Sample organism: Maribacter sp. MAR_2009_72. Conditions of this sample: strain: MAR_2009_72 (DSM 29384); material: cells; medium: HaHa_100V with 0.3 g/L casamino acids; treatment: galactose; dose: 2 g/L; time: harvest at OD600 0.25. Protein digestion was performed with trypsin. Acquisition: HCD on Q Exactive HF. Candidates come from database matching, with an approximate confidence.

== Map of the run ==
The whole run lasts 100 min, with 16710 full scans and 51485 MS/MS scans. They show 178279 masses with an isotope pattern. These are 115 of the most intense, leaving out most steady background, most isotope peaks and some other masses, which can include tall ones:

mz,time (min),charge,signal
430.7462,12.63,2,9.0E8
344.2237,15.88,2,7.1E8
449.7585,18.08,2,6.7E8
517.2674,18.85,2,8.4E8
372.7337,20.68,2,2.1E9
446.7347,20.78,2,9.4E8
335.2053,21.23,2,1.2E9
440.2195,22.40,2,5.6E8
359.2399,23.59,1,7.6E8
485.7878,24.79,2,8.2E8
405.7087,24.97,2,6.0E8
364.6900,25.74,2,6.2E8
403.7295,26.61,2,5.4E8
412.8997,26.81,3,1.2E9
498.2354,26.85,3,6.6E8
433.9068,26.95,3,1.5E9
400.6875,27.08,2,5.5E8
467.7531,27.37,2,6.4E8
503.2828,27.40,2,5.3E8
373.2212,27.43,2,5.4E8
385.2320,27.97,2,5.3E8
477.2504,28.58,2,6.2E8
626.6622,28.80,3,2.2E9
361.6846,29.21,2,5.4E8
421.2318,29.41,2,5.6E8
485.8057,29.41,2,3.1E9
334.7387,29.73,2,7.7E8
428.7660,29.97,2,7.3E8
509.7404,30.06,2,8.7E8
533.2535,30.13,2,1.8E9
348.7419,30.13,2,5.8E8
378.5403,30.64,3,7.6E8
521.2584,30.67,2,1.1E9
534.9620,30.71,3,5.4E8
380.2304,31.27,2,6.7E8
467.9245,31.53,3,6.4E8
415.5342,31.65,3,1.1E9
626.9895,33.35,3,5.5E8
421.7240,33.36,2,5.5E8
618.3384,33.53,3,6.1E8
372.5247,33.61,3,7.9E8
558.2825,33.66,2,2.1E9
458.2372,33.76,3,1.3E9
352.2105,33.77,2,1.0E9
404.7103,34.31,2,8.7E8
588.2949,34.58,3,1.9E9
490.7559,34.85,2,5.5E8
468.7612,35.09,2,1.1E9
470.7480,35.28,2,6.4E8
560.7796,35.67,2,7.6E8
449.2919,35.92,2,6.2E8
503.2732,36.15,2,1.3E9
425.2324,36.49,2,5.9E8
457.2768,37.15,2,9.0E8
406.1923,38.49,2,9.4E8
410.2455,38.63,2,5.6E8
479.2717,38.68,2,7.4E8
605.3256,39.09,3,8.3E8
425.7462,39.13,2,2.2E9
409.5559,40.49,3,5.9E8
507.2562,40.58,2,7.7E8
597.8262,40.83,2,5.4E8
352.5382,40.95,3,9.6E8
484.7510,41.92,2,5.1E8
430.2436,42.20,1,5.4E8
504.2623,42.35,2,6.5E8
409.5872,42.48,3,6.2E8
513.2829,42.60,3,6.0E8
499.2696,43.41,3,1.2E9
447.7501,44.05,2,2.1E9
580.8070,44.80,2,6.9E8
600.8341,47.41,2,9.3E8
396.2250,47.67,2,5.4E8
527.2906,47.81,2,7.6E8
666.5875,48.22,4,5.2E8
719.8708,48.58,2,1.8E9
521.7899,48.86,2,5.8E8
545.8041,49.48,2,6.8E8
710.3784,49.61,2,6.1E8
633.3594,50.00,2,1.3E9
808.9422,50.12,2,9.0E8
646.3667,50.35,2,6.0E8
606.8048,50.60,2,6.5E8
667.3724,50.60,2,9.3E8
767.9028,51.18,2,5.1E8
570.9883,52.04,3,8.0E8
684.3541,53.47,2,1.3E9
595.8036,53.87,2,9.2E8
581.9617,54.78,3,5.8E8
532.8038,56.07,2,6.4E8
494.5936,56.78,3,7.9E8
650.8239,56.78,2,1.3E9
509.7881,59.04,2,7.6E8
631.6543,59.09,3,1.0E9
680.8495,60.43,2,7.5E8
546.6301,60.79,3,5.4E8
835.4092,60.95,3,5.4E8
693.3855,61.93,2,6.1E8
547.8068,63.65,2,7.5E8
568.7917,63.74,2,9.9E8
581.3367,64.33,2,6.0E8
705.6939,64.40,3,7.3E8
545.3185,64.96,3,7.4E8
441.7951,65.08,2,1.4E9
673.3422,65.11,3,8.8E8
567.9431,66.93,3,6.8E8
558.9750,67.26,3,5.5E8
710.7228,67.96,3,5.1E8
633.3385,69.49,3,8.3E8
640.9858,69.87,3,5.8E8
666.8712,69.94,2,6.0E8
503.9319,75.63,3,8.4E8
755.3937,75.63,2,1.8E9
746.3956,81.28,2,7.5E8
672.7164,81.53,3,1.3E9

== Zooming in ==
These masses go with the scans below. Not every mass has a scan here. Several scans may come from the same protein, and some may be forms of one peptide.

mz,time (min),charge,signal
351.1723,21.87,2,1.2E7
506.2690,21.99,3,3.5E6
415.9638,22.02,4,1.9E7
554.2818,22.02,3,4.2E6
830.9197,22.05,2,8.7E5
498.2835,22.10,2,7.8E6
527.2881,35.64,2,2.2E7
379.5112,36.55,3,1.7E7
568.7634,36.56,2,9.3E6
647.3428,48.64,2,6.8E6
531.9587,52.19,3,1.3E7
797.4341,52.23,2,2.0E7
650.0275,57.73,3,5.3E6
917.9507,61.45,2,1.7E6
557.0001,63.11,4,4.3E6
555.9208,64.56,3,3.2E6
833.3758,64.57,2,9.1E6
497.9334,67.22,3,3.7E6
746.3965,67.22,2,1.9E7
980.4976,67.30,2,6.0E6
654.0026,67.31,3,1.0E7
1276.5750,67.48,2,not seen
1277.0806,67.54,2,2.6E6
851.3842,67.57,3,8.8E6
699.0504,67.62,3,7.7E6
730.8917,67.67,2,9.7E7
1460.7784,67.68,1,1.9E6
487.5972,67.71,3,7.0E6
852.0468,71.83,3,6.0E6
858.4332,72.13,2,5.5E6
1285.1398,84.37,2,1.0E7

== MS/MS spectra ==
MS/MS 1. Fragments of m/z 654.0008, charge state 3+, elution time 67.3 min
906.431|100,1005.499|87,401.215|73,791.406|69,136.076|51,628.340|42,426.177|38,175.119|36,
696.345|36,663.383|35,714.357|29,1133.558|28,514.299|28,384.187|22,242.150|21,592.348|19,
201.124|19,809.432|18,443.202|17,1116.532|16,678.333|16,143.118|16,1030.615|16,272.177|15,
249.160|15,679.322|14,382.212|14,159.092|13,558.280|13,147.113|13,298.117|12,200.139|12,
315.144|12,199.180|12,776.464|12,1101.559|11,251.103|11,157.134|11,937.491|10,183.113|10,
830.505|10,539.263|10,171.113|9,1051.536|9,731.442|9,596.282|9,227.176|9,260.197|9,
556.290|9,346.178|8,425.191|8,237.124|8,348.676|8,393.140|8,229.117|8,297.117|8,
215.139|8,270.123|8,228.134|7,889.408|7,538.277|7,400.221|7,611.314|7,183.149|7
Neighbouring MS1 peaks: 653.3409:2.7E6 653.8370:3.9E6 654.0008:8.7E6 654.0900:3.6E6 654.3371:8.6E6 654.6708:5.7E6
Fragment ions: y1 +R = 175.119 | y3 +PE = 401.215 | y4 +L = 514.299 | y5 +N = 628.340 | y6 +Y = 791.406 | y7 +D = 906.431 | y8 +V = 1005.499 | y9 +Q = 1133.558 | b2 +QW = 315.144 | b3 +Q = 443.202 | b4 +L = 556.290 | b6 +GT = 714.357 | y3-NH3 = 384.187 | y5-NH3 = 611.314 | y7-NH3 = 889.408 | y9-NH3 = 1116.532 | y9-H2O²⁺ = 558.280 | b2-NH3 = 298.117 | b3-H2O = 425.191 | b3-NH3 = 426.177 | b4-H2O = 538.277 | b4-NH3 = 539.263 | b5-NH3 = 596.282 | b6-H2O = 696.345 | b7-H2O = 809.432 | b8-H2O = 937.491 | int(LG-CO) = 143.118 | int(LG) = 171.113 | int(QV-CO) = 200.139 | int(TI) = 215.139 | int(QV) = 228.134 | int(QL) = 242.150 | int(DYN) = 393.140 | int(QLGT) = 400.221 | imm(Y) = 136.076 | imm(W) = 159.092
Top hit: QWQLGTIQVDYNLPER
ID confidence: 0.99
Also possible: none found
Source protein: Threonine--tRNA ligase (thrS, A0ABY0UK07, Maribacter dokdonensis)

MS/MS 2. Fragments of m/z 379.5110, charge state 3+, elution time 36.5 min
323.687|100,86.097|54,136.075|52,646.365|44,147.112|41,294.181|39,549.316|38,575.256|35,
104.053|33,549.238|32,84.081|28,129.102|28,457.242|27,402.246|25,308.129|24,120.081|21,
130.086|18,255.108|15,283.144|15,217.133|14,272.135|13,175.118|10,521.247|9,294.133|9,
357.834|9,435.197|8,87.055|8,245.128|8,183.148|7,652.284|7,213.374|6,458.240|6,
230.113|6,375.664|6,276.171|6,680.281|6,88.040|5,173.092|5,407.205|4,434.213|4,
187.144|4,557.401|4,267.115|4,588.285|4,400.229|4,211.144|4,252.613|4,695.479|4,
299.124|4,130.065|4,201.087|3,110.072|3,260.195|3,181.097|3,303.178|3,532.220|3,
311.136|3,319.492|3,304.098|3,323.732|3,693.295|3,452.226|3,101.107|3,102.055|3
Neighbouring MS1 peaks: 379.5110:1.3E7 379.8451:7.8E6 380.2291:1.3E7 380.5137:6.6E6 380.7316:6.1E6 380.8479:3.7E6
Fragment ions: y1 +K = 147.112 | y2 +F = 294.181 | y3 +Y = 457.242 | y4 +M = 588.285 | b2 +DR = 272.135 | b3 +Y = 435.197 | b4 +N = 549.238 | b5 +M = 680.281 | y1-H2O = 129.102 | y1-NH3 = 130.086 | y2-H2O = 276.171 | b2-NH3 = 255.108 | a1 = 88.040 | a3 = 407.205 | a4 = 521.247 | a5 = 652.284 | int(RYN) = 434.213 | imm(K-NH3) = 84.081 | imm(N) = 87.055 | imm(K) = 101.107 | imm(M) = 104.053 | imm(F) = 120.081 | imm(Y) = 136.075
Top hit: DRYNMYFK
ID confidence: 0.99
Also possible: none found

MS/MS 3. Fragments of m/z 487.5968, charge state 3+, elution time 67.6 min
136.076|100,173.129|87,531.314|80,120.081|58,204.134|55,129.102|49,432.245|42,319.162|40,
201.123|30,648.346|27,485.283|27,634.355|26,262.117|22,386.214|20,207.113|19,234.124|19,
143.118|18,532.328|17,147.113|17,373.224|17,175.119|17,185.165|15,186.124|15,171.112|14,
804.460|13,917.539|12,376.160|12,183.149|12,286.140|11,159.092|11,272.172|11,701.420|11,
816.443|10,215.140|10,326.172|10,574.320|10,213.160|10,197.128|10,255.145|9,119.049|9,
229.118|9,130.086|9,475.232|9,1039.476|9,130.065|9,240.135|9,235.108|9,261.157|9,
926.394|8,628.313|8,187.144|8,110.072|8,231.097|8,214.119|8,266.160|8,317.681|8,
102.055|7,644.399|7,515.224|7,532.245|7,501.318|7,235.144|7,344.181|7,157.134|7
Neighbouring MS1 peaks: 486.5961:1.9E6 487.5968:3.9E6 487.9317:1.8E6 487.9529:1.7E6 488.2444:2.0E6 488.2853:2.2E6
Fragment ions: y1 +K = 147.113 | y2 +G = 204.134 | y3 +D = 319.162 | y4 +L = 432.245 | y5 +V = 531.314 | y5²⁺ = 266.160 | y6 +I = 644.399 | y7 +G = 701.420 | y8 +D = 816.443 | b2 +NF = 262.117 | b3 +N = 376.160 | b4 +V = 475.232 | b5 +G = 532.245 | y1-H2O = 129.102 | y1-NH3 = 130.086 | y2-H2O = 186.124 | b5-NH3 = 515.224 | b6-NH3 = 628.313 | a2 = 234.124 | int(GLD) = 286.140 | imm(F) = 120.081
Top hit: NFNVGLDGIVLDGK
ID confidence: 0.99
Also possible: none found

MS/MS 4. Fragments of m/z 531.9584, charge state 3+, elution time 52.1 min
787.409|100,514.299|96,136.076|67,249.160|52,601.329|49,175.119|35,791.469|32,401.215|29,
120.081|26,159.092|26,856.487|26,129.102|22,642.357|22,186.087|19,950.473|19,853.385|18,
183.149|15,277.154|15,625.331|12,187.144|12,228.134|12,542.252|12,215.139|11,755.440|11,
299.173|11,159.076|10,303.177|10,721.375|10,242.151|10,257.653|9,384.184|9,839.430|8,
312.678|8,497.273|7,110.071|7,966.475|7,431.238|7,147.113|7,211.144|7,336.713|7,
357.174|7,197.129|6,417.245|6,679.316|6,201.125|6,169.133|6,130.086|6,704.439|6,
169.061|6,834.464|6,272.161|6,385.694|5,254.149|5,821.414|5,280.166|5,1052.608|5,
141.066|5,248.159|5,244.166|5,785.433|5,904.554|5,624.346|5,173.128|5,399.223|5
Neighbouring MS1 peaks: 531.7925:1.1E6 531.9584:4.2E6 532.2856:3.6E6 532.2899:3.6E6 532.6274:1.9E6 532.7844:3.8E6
Fragment ions: y1 +R = 175.119 | y3 +LE = 417.245 | y4 +P = 514.299 | y4²⁺ = 257.653 | y5 +Q = 642.357 | y6 +L = 755.440 | y7 +T = 856.487 | y9 +PV = 1052.608 | b2 +AN = 186.087 | b3 +L = 299.173 | b5 +QD = 542.252 | b8 +PVT = 839.430 | y4-NH3 = 497.273 | y5-H2O = 624.346 | y5-NH3 = 625.331 | y5-H2O²⁺ = 312.678 | b2-NH3 = 169.061 | b8-H2O = 821.414 | int(LQD) = 357.174
Top hit: ANLQDPVTLQPLER
ID confidence: 0.99
Also possible: none found

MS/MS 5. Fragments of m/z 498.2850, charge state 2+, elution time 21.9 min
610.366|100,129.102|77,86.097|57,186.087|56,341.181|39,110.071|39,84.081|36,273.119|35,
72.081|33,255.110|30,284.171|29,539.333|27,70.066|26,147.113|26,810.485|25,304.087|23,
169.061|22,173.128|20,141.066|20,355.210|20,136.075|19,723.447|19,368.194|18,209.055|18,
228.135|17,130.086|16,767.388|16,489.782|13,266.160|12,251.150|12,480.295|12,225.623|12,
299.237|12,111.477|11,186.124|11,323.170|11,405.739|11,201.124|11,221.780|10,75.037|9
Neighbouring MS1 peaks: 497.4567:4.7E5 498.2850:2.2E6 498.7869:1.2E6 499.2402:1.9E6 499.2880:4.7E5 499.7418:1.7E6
Fragment ions: y1 +K = 147.113 | y2 +H = 284.171 | y3 +A = 355.210 | y5 +AL = 539.333 | y6 +A = 610.366 | y7 +I = 723.447 | y8 +S = 810.485 | y8²⁺ = 405.739 | b2 +AN = 186.087 | b3 +S = 273.119 | y1-H2O = 129.102 | y1-NH3 = 130.086 | y2-H2O = 266.160 | b2-NH3 = 169.061 | b3-H2O = 255.110 | b4-H2O = 368.194 | int(SI-CO) = 173.128 | int(SI) = 201.124 | imm(K-NH3) = 84.081 | imm(L/I) = 86.097 | imm(H) = 110.071
Top hit: ANSIAALAHK
ID confidence: 0.99
Also possible: none found

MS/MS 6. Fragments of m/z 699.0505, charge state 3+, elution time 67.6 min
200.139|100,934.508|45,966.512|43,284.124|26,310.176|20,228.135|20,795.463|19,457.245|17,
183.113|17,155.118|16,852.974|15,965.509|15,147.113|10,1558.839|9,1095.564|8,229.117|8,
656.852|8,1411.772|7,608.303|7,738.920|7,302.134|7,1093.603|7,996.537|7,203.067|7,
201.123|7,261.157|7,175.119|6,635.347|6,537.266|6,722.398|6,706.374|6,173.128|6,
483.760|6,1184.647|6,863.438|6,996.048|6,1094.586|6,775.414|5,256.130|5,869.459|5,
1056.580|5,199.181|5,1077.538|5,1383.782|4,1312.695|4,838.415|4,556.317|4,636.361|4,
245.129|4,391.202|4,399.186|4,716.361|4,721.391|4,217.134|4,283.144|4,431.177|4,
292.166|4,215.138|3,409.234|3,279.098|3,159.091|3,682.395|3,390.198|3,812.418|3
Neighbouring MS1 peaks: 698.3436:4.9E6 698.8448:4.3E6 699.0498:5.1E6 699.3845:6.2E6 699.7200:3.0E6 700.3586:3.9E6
Fragment ions: -
Top hit: none found

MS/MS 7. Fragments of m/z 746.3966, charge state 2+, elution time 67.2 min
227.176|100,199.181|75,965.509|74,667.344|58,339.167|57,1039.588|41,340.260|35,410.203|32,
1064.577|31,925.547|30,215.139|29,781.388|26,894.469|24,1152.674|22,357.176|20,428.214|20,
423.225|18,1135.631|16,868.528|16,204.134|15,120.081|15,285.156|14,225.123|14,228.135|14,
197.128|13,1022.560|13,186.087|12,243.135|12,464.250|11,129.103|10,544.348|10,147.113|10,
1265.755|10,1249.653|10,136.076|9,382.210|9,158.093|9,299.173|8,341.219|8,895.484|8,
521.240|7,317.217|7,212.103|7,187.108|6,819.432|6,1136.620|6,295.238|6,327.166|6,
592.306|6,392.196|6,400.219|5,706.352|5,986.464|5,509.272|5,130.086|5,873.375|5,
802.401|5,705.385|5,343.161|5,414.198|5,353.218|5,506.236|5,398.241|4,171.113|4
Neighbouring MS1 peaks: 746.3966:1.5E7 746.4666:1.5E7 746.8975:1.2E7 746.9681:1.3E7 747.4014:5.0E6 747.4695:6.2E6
Fragment ions: y1 +K = 147.113 | y3 +FE = 423.225 | y5 +PF = 667.344 | y6 +N = 781.388 | y7 +I = 894.469 | y8 +A = 965.509 | y9 +V = 1064.577 | y11 +NA = 1249.653 | b2 +EL = 243.135 | b3 +N = 357.176 | b4 +A = 428.214 | y1-H2O = 129.103 | y1-NH3 = 130.086 | b2-H2O = 225.123 | b3-H2O = 339.167 | b4-H2O = 410.203 | b5-H2O = 509.272 | a2 = 215.139 | a4 = 400.219 | int(NA-CO) = 158.093 | int(AV) = 171.113 | int(NA) = 186.087 | int(NP) = 212.103 | int(LN) = 228.135 | int(NAV) = 285.156 | int(LNA) = 299.173 | int(PFF) = 392.196 | int(LNAV) = 398.241 | int(NPFF) = 506.236 | int(PFFE) = 521.240 | imm(F) = 120.081
Top hit: ELNAVAINPFFEK
ID confidence: 0.99
Also possible: none found
Probably mixed in: IIIINGPNLNLLGK/2 at m/z 746.47, with y2 = 204.134 | b2 = 227.176 | y3 = 317.217 | b3 = 340.260 | y5 = 544.348 | y8 = 868.528 | y9 = 925.547 | y10 = 1039.588 | y11 = 1152.674 | y12 = 1265.755

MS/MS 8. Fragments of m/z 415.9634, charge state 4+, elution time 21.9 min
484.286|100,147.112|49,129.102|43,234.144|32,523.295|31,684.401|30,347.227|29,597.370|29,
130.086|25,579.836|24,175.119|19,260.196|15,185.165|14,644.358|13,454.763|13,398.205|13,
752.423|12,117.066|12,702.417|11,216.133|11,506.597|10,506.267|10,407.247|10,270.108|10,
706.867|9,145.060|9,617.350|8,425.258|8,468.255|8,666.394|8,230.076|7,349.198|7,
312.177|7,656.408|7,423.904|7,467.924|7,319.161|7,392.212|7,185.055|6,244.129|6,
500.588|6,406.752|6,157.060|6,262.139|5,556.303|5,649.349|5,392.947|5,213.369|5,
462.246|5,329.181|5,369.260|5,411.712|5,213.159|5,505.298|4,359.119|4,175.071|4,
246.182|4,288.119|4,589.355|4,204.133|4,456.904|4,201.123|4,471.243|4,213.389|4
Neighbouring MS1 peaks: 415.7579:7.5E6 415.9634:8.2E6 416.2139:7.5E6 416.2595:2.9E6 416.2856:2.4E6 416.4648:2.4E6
Fragment ions: y1 +R = 175.119 | y2 +H = 312.177 | y3 +I = 425.258 | y4 +M = 556.303 | y6 +PV = 752.423 | y7²⁺ +R = 454.763 | y8²⁺ +H = 523.295 | y8³⁺ = 349.198 | y9²⁺ +L = 579.836 | y10²⁺ +E = 644.358 | y11³⁺ +N = 467.924 | y12³⁺ +D = 506.267 | b2 +GS = 145.060 | y3-H2O = 407.247 | a2 = 117.066 | int(DNE) = 359.119 | y11³⁺ 13C = 468.255 | y12³⁺ 13C = 506.597
Top hit: GSDNELHRPVMIHR
ID confidence: 0.99
Also possible: none found
Source protein: Threonine--tRNA ligase (thrS, A0ABY0UK07, Maribacter dokdonensis)

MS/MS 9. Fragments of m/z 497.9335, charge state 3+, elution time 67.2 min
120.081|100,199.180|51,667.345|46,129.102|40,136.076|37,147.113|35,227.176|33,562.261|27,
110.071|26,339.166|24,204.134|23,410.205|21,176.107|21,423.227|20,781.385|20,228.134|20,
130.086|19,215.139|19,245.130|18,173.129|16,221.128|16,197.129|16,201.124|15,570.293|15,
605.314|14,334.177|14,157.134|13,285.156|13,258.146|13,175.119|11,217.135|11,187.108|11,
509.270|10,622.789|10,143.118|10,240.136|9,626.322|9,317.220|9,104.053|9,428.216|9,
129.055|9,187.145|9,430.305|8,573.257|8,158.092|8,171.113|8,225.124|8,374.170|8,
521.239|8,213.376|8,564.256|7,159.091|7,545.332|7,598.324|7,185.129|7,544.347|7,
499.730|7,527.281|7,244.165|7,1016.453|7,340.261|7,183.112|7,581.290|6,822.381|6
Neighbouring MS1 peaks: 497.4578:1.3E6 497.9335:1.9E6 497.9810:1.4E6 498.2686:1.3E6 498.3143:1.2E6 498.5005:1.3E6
Same neutral mass as scan 7, in a different charge state and at about the same time. The peaks in common include scan 7's b4, y1, y3, y5 and y6.
Fragment ions: y1 +K = 147.113 | y3 +FE = 423.227 | y4 +F = 570.293 | y5 +P = 667.345 | y5²⁺ = 334.177 | y6 +N = 781.385 | b4 = 428.216 | b5 +V = 527.281 | b6 +A = 598.324 | y1-H2O = 129.102 | y1-NH3 = 130.086 | y2-H2O = 258.146 | b2-H2O = 225.124 | b3-H2O = 339.166 | b4-H2O = 410.205 | b5-H2O = 509.270 | b6-NH3 = 581.290 | a2 = 215.139 | int(NAV) = 285.156 | int(PFFE) = 521.239 | imm(F) = 120.081
Top hit: ELNAVAINPFFEK
ID confidence: 0.99
Also possible: none found
Probably mixed in: IIIINGPNLNLLGK/3 at m/z 497.98, with y2 = 204.134 | b2 = 227.176 | y3 = 317.220 | b3 = 340.261 | y4 = 430.305 | y5 = 544.347

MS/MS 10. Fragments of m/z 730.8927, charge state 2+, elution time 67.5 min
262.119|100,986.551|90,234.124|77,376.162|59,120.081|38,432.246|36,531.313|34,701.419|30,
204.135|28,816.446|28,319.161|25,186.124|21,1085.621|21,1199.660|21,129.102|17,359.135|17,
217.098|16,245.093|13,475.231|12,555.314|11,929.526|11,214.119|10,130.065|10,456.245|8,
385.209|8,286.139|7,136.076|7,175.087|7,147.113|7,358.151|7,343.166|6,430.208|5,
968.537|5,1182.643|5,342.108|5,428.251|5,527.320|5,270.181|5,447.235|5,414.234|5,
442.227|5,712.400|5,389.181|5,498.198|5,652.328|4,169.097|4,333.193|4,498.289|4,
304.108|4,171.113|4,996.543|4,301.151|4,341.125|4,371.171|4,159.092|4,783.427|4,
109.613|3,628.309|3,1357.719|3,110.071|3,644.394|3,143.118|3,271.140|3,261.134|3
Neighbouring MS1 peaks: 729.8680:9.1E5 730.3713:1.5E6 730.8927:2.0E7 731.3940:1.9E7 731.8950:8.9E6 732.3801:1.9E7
Same neutral mass as scan 3, at another charge and at about the same time. The peaks in common include that scan's y1, y2, y3, y4, y5, y6, y7 and y8.
Fragment ions: y1 +K = 147.113 | y2 +G = 204.135 | y3 +D = 319.161 | y4 +L = 432.246 | y5 +V = 531.313 | y6 +I = 644.394 | y7 +G = 701.419 | y8 +D = 816.446 | y9 +L = 929.526 | y10 +G = 986.551 | y11 +V = 1085.621 | y12 +N = 1199.660 | b2 +NF = 262.119 | b3 +N = 376.162 | b4 +V = 475.231 | y1-H2O = 129.102 | y2-H2O = 186.124 | y3-H2O = 301.151 | y4-H2O = 414.234 | y10-H2O = 968.537 | y12-NH3 = 1182.643 | b2-NH3 = 245.093 | b3-H2O = 358.151 | b3-NH3 = 359.135 | b6-NH3 = 628.309 | a2 = 234.124 | a4 = 447.235 | int(GL-CO) = 143.118 | int(GL) = 171.113 | int(NV) = 214.119 | int(VGL) = 270.181 | int(NVG) = 271.140 | int(GLD) = 286.139 | int(VGLD) = 385.209 | imm(F) = 120.081
Top hit: NFNVGLDGIVLDGK
ID confidence: 0.99
Also possible: none found

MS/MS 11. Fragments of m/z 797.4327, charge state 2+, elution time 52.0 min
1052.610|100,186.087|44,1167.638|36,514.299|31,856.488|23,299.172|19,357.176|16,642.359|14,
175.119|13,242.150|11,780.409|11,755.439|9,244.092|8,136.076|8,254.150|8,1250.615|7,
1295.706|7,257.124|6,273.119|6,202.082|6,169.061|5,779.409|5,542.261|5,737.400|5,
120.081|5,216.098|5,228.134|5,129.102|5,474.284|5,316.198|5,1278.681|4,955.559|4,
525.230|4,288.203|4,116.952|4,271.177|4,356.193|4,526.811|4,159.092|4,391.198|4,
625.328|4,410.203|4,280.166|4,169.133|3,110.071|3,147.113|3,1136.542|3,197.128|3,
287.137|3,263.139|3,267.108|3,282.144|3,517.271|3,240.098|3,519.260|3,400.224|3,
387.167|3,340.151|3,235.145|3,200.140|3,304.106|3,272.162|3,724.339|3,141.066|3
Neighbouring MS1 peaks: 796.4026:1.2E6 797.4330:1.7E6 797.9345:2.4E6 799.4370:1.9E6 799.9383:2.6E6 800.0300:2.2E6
Same neutral mass as scan 4, at another charge and at about the same time. Recurring here: scan 4's b3, b5, y1, y4, y5, y6, y7 and y9.
Fragment ions: y1 +R = 175.119 | y4 +PLE = 514.299 | y5 +Q = 642.359 | y6 +L = 755.439 | y7 +T = 856.488 | y8 +V = 955.559 | y9 +P = 1052.610 | y9²⁺ = 526.811 | y10 +D = 1167.638 | y11 +Q = 1295.706 | b2 +AN = 186.087 | b3 +L = 299.172 | b5 +QD = 542.261 | y2-NH3 = 287.137 | y3-NH3 = 400.224 | y5-NH3 = 625.328 | y11-NH3 = 1278.681 | b2-NH3 = 169.061 | b3-NH3 = 282.144 | b4-NH3 = 410.203 | b5-NH3 = 525.230 | a3 = 271.177 | int(PV-CO) = 169.133 | int(PV) = 197.128 | int(NL-CO) = 200.140 | int(QD-CO) = 216.098 | int(NL) = 228.134 | int(LQ) = 242.150 | int(QD) = 244.092 | int(NLQ) = 356.193 | int(LQD) = 357.176
Top hit: ANLQDPVTLQPLER
ID confidence: 0.99
Also possible: none found

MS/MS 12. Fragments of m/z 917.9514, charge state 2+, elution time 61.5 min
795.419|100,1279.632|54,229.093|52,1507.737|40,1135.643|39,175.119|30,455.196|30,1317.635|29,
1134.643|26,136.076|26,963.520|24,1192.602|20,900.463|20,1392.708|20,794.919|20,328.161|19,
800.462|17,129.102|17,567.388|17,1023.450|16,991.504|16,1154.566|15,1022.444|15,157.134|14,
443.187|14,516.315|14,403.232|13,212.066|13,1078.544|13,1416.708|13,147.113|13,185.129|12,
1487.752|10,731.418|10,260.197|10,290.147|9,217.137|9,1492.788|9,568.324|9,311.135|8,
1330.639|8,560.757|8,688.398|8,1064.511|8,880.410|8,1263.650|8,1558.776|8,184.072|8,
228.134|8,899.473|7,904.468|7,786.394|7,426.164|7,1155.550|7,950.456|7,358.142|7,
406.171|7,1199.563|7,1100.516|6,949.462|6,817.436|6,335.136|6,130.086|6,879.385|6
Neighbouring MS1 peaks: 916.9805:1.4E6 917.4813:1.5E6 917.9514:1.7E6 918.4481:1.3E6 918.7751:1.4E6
Fragment ions: y1 +R = 175.119 | y2 +D = 290.147 | y3 +L = 403.232 | y4 +I = 516.315 | y7 +GNI = 800.462 | y8 +Y = 963.520 | y9 +D = 1078.544 | y10 +N = 1192.602 | y11 +S = 1279.632 | y12 +L = 1392.708 | y13 +D = 1507.737 | b2 +NN = 229.093 | b3 +V = 328.161 | b4 +D = 443.187 | b2-NH3 = 212.066 | b3-NH3 = 311.135 | b4-NH3 = 426.164 | int(YGN) = 335.136 | imm(Y) = 136.076
Top hit: NNVDLSNDYGNIILDR
ID confidence: 0.99
Also possible: none found
Source protein: Adhesin (SAMN05192545_0626, A0ABY0U4B3, Maribacter dokdonensis)

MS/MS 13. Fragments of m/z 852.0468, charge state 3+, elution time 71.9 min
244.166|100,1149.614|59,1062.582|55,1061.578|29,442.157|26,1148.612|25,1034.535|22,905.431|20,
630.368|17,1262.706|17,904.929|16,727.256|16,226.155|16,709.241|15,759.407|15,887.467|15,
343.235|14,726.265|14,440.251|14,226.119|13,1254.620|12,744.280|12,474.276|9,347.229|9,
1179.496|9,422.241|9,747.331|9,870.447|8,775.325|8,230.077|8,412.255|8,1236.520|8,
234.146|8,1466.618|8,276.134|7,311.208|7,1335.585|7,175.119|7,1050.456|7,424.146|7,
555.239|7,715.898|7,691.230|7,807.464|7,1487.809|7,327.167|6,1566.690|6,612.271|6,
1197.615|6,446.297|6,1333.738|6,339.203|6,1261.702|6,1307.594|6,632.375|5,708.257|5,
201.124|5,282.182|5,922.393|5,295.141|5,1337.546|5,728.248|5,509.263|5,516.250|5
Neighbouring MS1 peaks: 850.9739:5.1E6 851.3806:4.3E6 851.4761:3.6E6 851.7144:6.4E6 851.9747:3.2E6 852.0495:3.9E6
Fragment ions: y2 +PK = 244.166 | y3 +V = 343.235 | y4 +M = 474.276 | y6 +GV = 630.368 | y7 +E = 759.407 | y8 +Q = 887.467 | y9 +F = 1034.535 | y11 +GY = 1254.620 | y17²⁺ = 904.929 | b2 +DN = 230.077 | b8 = 744.280 | y2-H2O = 226.155 | y8-NH3 = 870.447 | y9-NH3²⁺ = 509.263 | b8-H2O = 726.265 | b8-NH3 = 727.256 | int(PN[+0.9840]GGD) = 442.157 | int(PN[+0.9840]GGDL) = 555.239 | y17²⁺ 13C = 905.431
Top hit: DNSDGPSAPN[+0.9840]GGDLGYFQEGVMVPK selected as M+2
ID confidence: 0.90
Also possible: none found

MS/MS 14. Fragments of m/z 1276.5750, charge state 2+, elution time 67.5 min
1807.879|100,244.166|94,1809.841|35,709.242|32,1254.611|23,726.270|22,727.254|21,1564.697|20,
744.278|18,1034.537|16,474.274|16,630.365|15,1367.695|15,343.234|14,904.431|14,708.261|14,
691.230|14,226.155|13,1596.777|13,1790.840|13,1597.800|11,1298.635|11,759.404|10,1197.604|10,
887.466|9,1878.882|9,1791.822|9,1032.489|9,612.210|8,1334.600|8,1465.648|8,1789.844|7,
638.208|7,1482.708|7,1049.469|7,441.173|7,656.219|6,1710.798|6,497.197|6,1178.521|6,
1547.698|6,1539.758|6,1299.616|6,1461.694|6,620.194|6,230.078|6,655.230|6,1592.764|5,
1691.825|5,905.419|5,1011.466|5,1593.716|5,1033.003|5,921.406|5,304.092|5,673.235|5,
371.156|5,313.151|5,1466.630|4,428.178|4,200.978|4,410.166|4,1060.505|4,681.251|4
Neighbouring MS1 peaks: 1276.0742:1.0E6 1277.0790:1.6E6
Fragment ions: y2 +PK = 244.166 | y3 +V = 343.234 | y4 +M = 474.274 | y6 +GV = 630.365 | y7 +E = 759.404 | y8 +Q = 887.466 | y9 +F = 1034.537 | y10 +Y = 1197.604 | y11 +G = 1254.611 | y12 +L = 1367.695 | y13 +D = 1482.708 | y14 +G = 1539.758 | y15 +G = 1596.777 | y16 +N = 1710.798 | y17 +P = 1807.879 | y17²⁺ = 904.431 | y18 +A = 1878.882 | y21²⁺ +GPS = 1060.505 | b2 +DN = 230.078 | b7 = 673.235 | b8 +A = 744.278 | y2-H2O = 226.155 | y17-H2O = 1789.844 | y17-NH3 = 1790.840 | b7-H2O = 655.230 | b7-NH3 = 656.219 | b8-H2O = 726.270 | b8-NH3 = 727.254 | int(GPSA) = 313.151 | int(PNGGD) = 441.173
Top hit: DNSDGPSAPNGGDLGYFQEGVMVPK selected as M+1
ID confidence: 0.99
Also possible: none found

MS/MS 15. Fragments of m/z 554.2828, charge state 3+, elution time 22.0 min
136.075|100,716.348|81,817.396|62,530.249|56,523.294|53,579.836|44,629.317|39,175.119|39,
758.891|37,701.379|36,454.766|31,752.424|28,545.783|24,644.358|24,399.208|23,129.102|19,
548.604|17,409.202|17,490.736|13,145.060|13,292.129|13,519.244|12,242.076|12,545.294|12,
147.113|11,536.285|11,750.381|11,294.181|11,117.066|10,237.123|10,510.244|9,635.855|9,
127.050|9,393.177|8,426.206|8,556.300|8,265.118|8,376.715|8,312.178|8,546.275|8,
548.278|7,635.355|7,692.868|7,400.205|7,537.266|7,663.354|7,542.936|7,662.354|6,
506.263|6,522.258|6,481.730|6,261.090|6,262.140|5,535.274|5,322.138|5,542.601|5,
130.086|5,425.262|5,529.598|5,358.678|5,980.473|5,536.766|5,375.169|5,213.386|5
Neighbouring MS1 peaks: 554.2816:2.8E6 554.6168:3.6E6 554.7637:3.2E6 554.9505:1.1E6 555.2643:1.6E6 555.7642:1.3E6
The same neutral mass as scan 8, in a different charge state and at about the same time. Shared peaks include scan 8's y3, y4, y6, y7²⁺, y8²⁺, y9²⁺, y10²⁺ and y12³⁺.
Fragment ions: y1 +R = 175.119 | y2 +H = 312.178 | y3 +I = 425.262 | y4 +M = 556.300 | y6 +PV = 752.424 | y6²⁺ = 376.715 | y7²⁺ +R = 454.766 | y8²⁺ +H = 523.294 | y9²⁺ +L = 579.836 | y10²⁺ +E = 644.358 | y11²⁺ +N = 701.379 | y12²⁺ +D = 758.891 | y12³⁺ = 506.263 | y13³⁺ +S = 535.274 | b2 +GS = 145.060 | y10-H2O²⁺ = 635.355 | y11-NH3²⁺ = 692.868 | y12-NH3²⁺ = 750.381 | b2-H2O = 127.050 | b3-H2O = 242.076 | a2 = 117.066 | parent-H2O³⁺ = 548.278 | parent-NH3³⁺ = 548.604 | y10-H2O²⁺ 13C = 635.855
Top hit: GSDNELHRPVMIHR
ID confidence: 0.99
Also possible: none found
Source protein: Threonine--tRNA ligase (thrS, A0ABY0UK07, Maribacter dokdonensis)

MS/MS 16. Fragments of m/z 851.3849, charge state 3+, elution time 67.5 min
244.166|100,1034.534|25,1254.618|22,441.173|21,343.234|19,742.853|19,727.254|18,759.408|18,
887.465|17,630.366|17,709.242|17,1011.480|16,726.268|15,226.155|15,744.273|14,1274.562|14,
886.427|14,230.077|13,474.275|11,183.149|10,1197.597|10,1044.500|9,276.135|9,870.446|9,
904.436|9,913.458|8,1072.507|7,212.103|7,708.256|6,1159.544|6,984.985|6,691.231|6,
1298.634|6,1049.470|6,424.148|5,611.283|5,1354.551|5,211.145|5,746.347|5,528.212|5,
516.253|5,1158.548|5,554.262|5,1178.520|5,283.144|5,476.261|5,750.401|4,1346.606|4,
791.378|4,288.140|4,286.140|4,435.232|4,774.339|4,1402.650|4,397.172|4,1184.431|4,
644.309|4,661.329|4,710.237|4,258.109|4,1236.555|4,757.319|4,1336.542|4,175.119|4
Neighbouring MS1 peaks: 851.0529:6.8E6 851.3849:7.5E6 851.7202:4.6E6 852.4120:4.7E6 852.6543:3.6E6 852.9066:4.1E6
Fragment ions: y2 +PK = 244.166 | y3 +V = 343.234 | y4 +M = 474.275 | y6 +GV = 630.366 | y7 +E = 759.408 | y8 +Q = 887.465 | y9 +F = 1034.534 | y10 +Y = 1197.597 | y11 +G = 1254.618 | y17²⁺ = 904.436 | b2 +DN = 230.077 | b8 = 744.273 | b15 = 1354.551 | y2-H2O = 226.155 | y8-NH3 = 870.446 | y8-H2O²⁺ = 435.232 | b8-H2O = 726.268 | b8-NH3 = 727.254 | b15-H2O = 1336.542 | int(PN) = 212.103 | int(QE) = 258.109 | int(FQ) = 276.135 | int(GDL) = 286.140 | int(GVM) = 288.140 | int(PNGGD) = 441.173
Top hit: DNSDGPSAPNGGDLGYFQEGVMVPK selected as M+1
ID confidence: 0.99
Also possible: none found

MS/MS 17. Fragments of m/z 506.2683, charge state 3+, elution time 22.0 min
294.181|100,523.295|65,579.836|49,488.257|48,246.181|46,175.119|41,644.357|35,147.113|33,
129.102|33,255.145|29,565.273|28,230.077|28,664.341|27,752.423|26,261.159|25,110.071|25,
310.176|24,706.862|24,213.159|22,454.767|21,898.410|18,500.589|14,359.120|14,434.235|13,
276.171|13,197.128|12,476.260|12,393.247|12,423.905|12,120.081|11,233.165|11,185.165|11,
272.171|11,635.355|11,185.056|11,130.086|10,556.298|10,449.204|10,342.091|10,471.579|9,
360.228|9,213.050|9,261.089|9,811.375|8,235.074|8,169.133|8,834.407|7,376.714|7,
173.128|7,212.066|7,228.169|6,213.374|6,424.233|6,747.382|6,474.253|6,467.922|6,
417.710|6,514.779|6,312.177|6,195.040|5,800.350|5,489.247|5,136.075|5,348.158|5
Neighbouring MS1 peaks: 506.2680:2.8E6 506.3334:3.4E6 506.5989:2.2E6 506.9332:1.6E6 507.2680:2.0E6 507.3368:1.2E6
Against scan 8, this peptide measures about 144.04 Da lighter. The two peak together, so the shorter may have broken off the longer in the ion source. Recurring here: that scan's y2, y4, y6, y7²⁺, y8²⁺, y9²⁺, y10²⁺ and y11³⁺.
Fragment ions: y1 +R = 175.119 | y2 +H = 312.177 | y4 +MI = 556.298 | y6 +PV = 752.423 | y6²⁺ = 376.714 | y7²⁺ +R = 454.767 | y8²⁺ +H = 523.295 | y9²⁺ +L = 579.836 | y10²⁺ +E = 644.357 | y11³⁺ +N = 467.922 | b2 +DN = 230.077 | b3 +E = 359.120 | y8-NH3²⁺ = 514.779 | y10-H2O²⁺ = 635.355 | b2-H2O = 212.066 | b2-NH3 = 213.050 | b3-NH3 = 342.091 | parent-NH3³⁺ = 500.589 | imm(H) = 110.071
Top hit: DNELHRPVMIHR
ID confidence: 0.99
Also possible: none found
Source protein: Threonine--tRNA ligase (thrS, A0ABY0UK07, Maribacter dokdonensis)

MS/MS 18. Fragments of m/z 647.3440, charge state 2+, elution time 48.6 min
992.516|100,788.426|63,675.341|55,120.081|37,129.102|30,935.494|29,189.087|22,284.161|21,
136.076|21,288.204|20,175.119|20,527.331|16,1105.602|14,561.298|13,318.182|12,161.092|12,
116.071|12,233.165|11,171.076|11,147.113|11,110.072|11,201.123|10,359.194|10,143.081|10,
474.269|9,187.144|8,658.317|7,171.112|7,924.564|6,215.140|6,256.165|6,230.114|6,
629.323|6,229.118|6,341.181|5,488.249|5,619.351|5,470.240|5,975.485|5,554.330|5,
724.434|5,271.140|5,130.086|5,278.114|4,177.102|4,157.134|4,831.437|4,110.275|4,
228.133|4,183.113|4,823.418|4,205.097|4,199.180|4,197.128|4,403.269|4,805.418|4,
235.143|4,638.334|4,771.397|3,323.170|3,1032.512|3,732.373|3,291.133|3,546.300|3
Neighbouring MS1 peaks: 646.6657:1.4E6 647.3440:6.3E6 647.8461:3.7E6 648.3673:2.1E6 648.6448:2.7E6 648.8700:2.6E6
Fragment ions: y1 +R = 175.119 | y2 +I = 288.204 | y4 +GE = 474.269 | y5 +S = 561.298 | y6 +N = 675.341 | y7 +I = 788.426 | y8 +F = 935.494 | y9 +G = 992.516 | y10 +I = 1105.602 | b2 +ST = 189.087 | b4 +IG = 359.194 | b6 +FI = 619.351 | y6-NH3 = 658.317 | y7-NH3 = 771.397 | y9-NH3 = 975.485 | b2-H2O = 171.076 | b3-H2O = 284.161 | b4-H2O = 341.181 | b5-H2O = 488.249 | a2 = 161.092 | parent-H2O²⁺ = 638.334 | int(IG) = 171.112 | int(GF-CO) = 177.102 | int(TI-CO) = 187.144 | int(TI-H2O) = 197.128 | int(GF) = 205.097 | int(TI) = 215.140 | int(IN) = 228.133 | int(IGF) = 318.182 | imm(F) = 120.081
Top hit: STIGFINSGEIR
ID confidence: 0.99
Also possible: none found
Source protein: Adhesin (SAMN05192545_0626, A0ABY0U4B3, Maribacter dokdonensis)

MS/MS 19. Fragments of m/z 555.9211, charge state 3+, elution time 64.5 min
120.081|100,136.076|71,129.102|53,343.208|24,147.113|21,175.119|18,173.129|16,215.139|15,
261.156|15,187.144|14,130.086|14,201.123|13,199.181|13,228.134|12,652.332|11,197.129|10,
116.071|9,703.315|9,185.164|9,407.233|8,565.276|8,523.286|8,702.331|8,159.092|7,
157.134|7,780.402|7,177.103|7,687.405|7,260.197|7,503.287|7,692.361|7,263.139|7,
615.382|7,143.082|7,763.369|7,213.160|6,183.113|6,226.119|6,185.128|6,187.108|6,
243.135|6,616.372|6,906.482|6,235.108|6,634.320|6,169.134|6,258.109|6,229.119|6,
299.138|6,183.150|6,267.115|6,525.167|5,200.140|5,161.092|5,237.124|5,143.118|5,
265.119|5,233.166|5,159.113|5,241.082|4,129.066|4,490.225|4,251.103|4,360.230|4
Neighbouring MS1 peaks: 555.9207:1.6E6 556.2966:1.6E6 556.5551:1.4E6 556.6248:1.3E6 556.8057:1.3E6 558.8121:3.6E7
Fragment ions: y1 +K = 147.113 | y2 +N = 261.156 | y3 +V = 360.230 | y4 +Y = 523.286 | y5 +E = 652.332 | b2 +LT = 215.139 | y1-H2O = 129.102 | y1-NH3 = 130.086 | y5-H2O = 634.320 | y6-NH3 = 763.369 | b2-H2O = 197.129 | a2 = 187.144 | int(TY-CO) = 237.124 | int(QE) = 258.109 | int(YV) = 263.139 | int(TY) = 265.119 | int(YMDD) = 525.167 | imm(F) = 120.081 | imm(Y) = 136.076
Top hit: LTYMDDFQEYVNK
ID confidence: 0.99
Also possible: none found

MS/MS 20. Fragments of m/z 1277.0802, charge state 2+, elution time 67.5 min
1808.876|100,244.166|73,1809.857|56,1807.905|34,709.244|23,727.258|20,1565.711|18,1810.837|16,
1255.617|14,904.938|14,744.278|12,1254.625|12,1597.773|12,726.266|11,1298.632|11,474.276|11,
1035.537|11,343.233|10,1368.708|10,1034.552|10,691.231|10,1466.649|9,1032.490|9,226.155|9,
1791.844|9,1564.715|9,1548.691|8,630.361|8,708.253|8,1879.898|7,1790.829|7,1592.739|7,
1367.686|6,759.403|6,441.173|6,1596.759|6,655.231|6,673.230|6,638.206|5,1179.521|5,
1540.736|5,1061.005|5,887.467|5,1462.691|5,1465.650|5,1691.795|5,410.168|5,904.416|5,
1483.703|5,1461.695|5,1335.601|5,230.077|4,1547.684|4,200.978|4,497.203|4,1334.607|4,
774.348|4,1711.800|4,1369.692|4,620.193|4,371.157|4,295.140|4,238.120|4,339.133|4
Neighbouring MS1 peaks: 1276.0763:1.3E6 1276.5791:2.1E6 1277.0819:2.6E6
Fragment ions: y2 +PK = 244.166 | y3 +V = 343.233 | y4 +M = 474.276 | y6 +GV = 630.361 | y7 +E = 759.403 | y8 +Q = 887.467 | y9 +F = 1034.552 | y11 +GY = 1254.625 | y12 +L = 1367.686 | y15 +GGD = 1596.759 | y16 +N[+0.9840] = 1711.800 | y17 +P = 1808.876 | y17²⁺ = 904.938 | y18 +A = 1879.898 | y20²⁺ +PS = 1032.490 | y21²⁺ +G = 1061.005 | b2 +DN = 230.077 | b7 = 673.230 | b8 +A = 744.278 | y2-H2O = 226.155 | y17-H2O = 1790.829 | y17-NH3 = 1791.844 | b7-H2O = 655.231 | b8-H2O = 726.266 | b8-NH3 = 727.258 | int(SAPN[+0.9840]) = 371.157 | y15 13C = 1597.773
Top hit: DNSDGPSAPN[+0.9840]GGDLGYFQEGVMVPK selected as M+1
ID confidence: 0.90
Also possible: none found

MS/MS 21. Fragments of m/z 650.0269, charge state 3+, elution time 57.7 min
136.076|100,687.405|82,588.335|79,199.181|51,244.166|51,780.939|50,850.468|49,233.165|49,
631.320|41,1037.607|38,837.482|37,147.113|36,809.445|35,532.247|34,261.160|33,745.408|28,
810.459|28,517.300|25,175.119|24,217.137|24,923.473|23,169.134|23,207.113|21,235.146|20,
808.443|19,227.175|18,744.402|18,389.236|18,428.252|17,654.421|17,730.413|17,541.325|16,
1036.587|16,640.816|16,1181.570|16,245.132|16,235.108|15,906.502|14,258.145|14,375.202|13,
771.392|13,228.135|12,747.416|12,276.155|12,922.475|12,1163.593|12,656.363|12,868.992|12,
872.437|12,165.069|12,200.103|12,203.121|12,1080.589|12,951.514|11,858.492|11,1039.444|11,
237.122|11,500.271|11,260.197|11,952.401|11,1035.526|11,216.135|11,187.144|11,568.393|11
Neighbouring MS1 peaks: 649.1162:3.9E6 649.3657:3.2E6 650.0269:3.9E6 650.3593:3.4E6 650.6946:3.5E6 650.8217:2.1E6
Fragment ions: y1 +K = 147.113 | y2 +E = 276.155 | y3 +L = 389.236 | y4 +Q = 517.300 | y5 +A = 588.335 | y6 +V = 687.405 | y7 +Y = 850.468 | y8 +T = 951.514 | y10 +DD = 1181.570 | b2 +LI = 227.175 | b6 = 654.421 | y2-H2O = 258.145 | y4-NH3 = 500.271 | b3-H2O²⁺ = 169.134 | b10-H2O = 1080.589 | a2 = 199.181 | int(IKEG) = 428.252 | imm(Y) = 136.076
Top hit: LIKEGIIDDTYVAQLEK
ID confidence: 0.99
Also possible: none found

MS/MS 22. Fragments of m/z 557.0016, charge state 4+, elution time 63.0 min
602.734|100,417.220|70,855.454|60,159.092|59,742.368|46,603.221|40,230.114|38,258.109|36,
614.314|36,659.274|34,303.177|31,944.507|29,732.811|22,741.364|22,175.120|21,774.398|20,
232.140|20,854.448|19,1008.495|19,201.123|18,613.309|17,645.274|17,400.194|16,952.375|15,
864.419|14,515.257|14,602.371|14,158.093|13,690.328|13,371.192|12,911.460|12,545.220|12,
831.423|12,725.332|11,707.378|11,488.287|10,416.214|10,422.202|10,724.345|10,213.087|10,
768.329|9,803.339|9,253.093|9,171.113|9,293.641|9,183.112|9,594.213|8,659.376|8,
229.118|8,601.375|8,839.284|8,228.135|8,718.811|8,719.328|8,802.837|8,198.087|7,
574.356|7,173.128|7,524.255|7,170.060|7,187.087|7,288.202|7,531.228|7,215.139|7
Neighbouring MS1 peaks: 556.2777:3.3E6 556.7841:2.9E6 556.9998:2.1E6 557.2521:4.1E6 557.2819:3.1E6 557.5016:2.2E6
Fragment ions: y1 +R = 175.120 | y2 +G = 232.140 | y3 +A = 303.177 | y4 +N = 417.220 | y6 +SW = 690.328 | b8 = 839.284 | b9 +L = 952.375 | b10²⁺ +H = 545.220 | b11²⁺ +D = 602.734 | b12²⁺ +I = 659.274 | b13²⁺ +F = 732.811 | b14²⁺ +A = 768.329 | y1-NH3 = 158.093 | y4-NH3 = 400.194 | y5-NH3²⁺ = 293.641 | b15-H2O²⁺ = 802.837 | b15-NH3²⁺ = 803.339 | int(DI-CO) = 201.123 | int(DI) = 229.118 | int(HD) = 253.093 | imm(W) = 159.092
Top hit: GGNHDNDELHDIFASWNAGR
ID confidence: 0.99
Also possible: none found

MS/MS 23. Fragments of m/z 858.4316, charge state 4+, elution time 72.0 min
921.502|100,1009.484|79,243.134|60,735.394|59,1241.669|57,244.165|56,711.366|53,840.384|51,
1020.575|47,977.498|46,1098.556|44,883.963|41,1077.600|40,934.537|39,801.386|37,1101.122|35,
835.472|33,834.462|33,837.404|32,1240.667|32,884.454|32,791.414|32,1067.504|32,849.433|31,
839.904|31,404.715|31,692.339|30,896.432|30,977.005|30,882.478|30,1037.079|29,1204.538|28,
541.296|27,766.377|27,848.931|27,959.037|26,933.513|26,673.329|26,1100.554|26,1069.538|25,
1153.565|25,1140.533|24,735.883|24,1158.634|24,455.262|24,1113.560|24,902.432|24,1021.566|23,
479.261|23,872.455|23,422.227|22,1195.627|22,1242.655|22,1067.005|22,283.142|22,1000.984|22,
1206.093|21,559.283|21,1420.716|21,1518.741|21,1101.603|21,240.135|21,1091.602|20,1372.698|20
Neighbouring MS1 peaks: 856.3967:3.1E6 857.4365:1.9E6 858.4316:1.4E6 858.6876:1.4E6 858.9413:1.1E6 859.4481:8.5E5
Fragment ions: y4 = 422.227 | y5 +H = 559.283 | y10 = 1153.565 | y14²⁺ = 839.904 | y15²⁺ +I = 896.432 | y17²⁺ +PE = 1009.484 | y17³⁺ = 673.329 | y18²⁺ +D = 1067.005 | y19²⁺ +F = 1140.533 | b2 +LE = 243.134 | b5 +IGQ = 541.296 | y7-H2O = 791.414 | y17-NH3²⁺ = 1000.984 | int(GQP) = 283.142 | y18²⁺ 13C = 1067.504
Top hit: LEIGQPANLTLFDPEITYNFTQDHIHSTSK selected as M+1
ID confidence: 0.85
Also possible: none found

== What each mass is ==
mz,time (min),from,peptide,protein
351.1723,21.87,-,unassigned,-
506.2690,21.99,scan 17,DNELHRPVMIHR,thrS
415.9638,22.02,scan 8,GSDNELHRPVMIHR,thrS
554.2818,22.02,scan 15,GSDNELHRPVMIHR,thrS
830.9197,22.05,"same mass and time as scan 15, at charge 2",GSDNELHRPVMIHR,thrS
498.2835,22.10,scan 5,ANSIAALAHK,-
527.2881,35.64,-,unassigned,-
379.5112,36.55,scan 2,DRYNMYFK,-
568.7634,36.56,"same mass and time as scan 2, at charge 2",DRYNMYFK,-
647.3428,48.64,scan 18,STIGFINSGEIR,Adhesin (A0ABY0U4B3)
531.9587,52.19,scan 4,ANLQDPVTLQPLER,-
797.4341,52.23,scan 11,ANLQDPVTLQPLER,-
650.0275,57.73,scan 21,LIKEGIIDDTYVAQLEK,-
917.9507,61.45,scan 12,NNVDLSNDYGNIILDR,Adhesin (A0ABY0U4B3)
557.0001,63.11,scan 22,GGNHDNDELHDIFASWNAGR,-
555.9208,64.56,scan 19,LTYMDDFQEYVNK,-
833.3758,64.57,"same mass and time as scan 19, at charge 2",LTYMDDFQEYVNK,-
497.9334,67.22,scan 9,ELNAVAINPFFEK,-
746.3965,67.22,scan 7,ELNAVAINPFFEK,-
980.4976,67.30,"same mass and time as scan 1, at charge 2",QWQLGTIQVDYNLPER,thrS
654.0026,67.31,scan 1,QWQLGTIQVDYNLPER,thrS
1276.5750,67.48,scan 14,DNSDGPSAPNGGDLGYFQEGVMVPK selected as M+1,-
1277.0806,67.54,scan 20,DNSDGPSAPN[+0.9840]GGDLGYFQEGVMVPK selected as M+1,-
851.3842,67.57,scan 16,DNSDGPSAPNGGDLGYFQEGVMVPK selected as M+1,-
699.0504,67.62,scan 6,unassigned,-
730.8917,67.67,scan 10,NFNVGLDGIVLDGK,-
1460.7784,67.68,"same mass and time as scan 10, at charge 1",NFNVGLDGIVLDGK,-
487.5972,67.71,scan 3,NFNVGLDGIVLDGK,-
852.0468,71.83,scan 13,DNSDGPSAPN[+0.9840]GGDLGYFQEGVMVPK selected as M+2,-
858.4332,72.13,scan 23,LEIGQPANLTLFDPEITYNFTQDHIHSTSK selected as M+1,-
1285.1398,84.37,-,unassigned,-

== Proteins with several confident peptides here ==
- Scans 1, 8, 15 and 17: 3 peptides of Threonine--tRNA ligase (thrS, A0ABY0UK07, Maribacter dokdonensis). These scans cover residues 484-499 and 506-519 of its 646 residues.
- Scans 12 and 18: 2 peptides of Adhesin (SAMN05192545_0626, A0ABY0U4B3, Maribacter dokdonensis). These scans cover residues 140-155 and 189-200 of its 364 residues.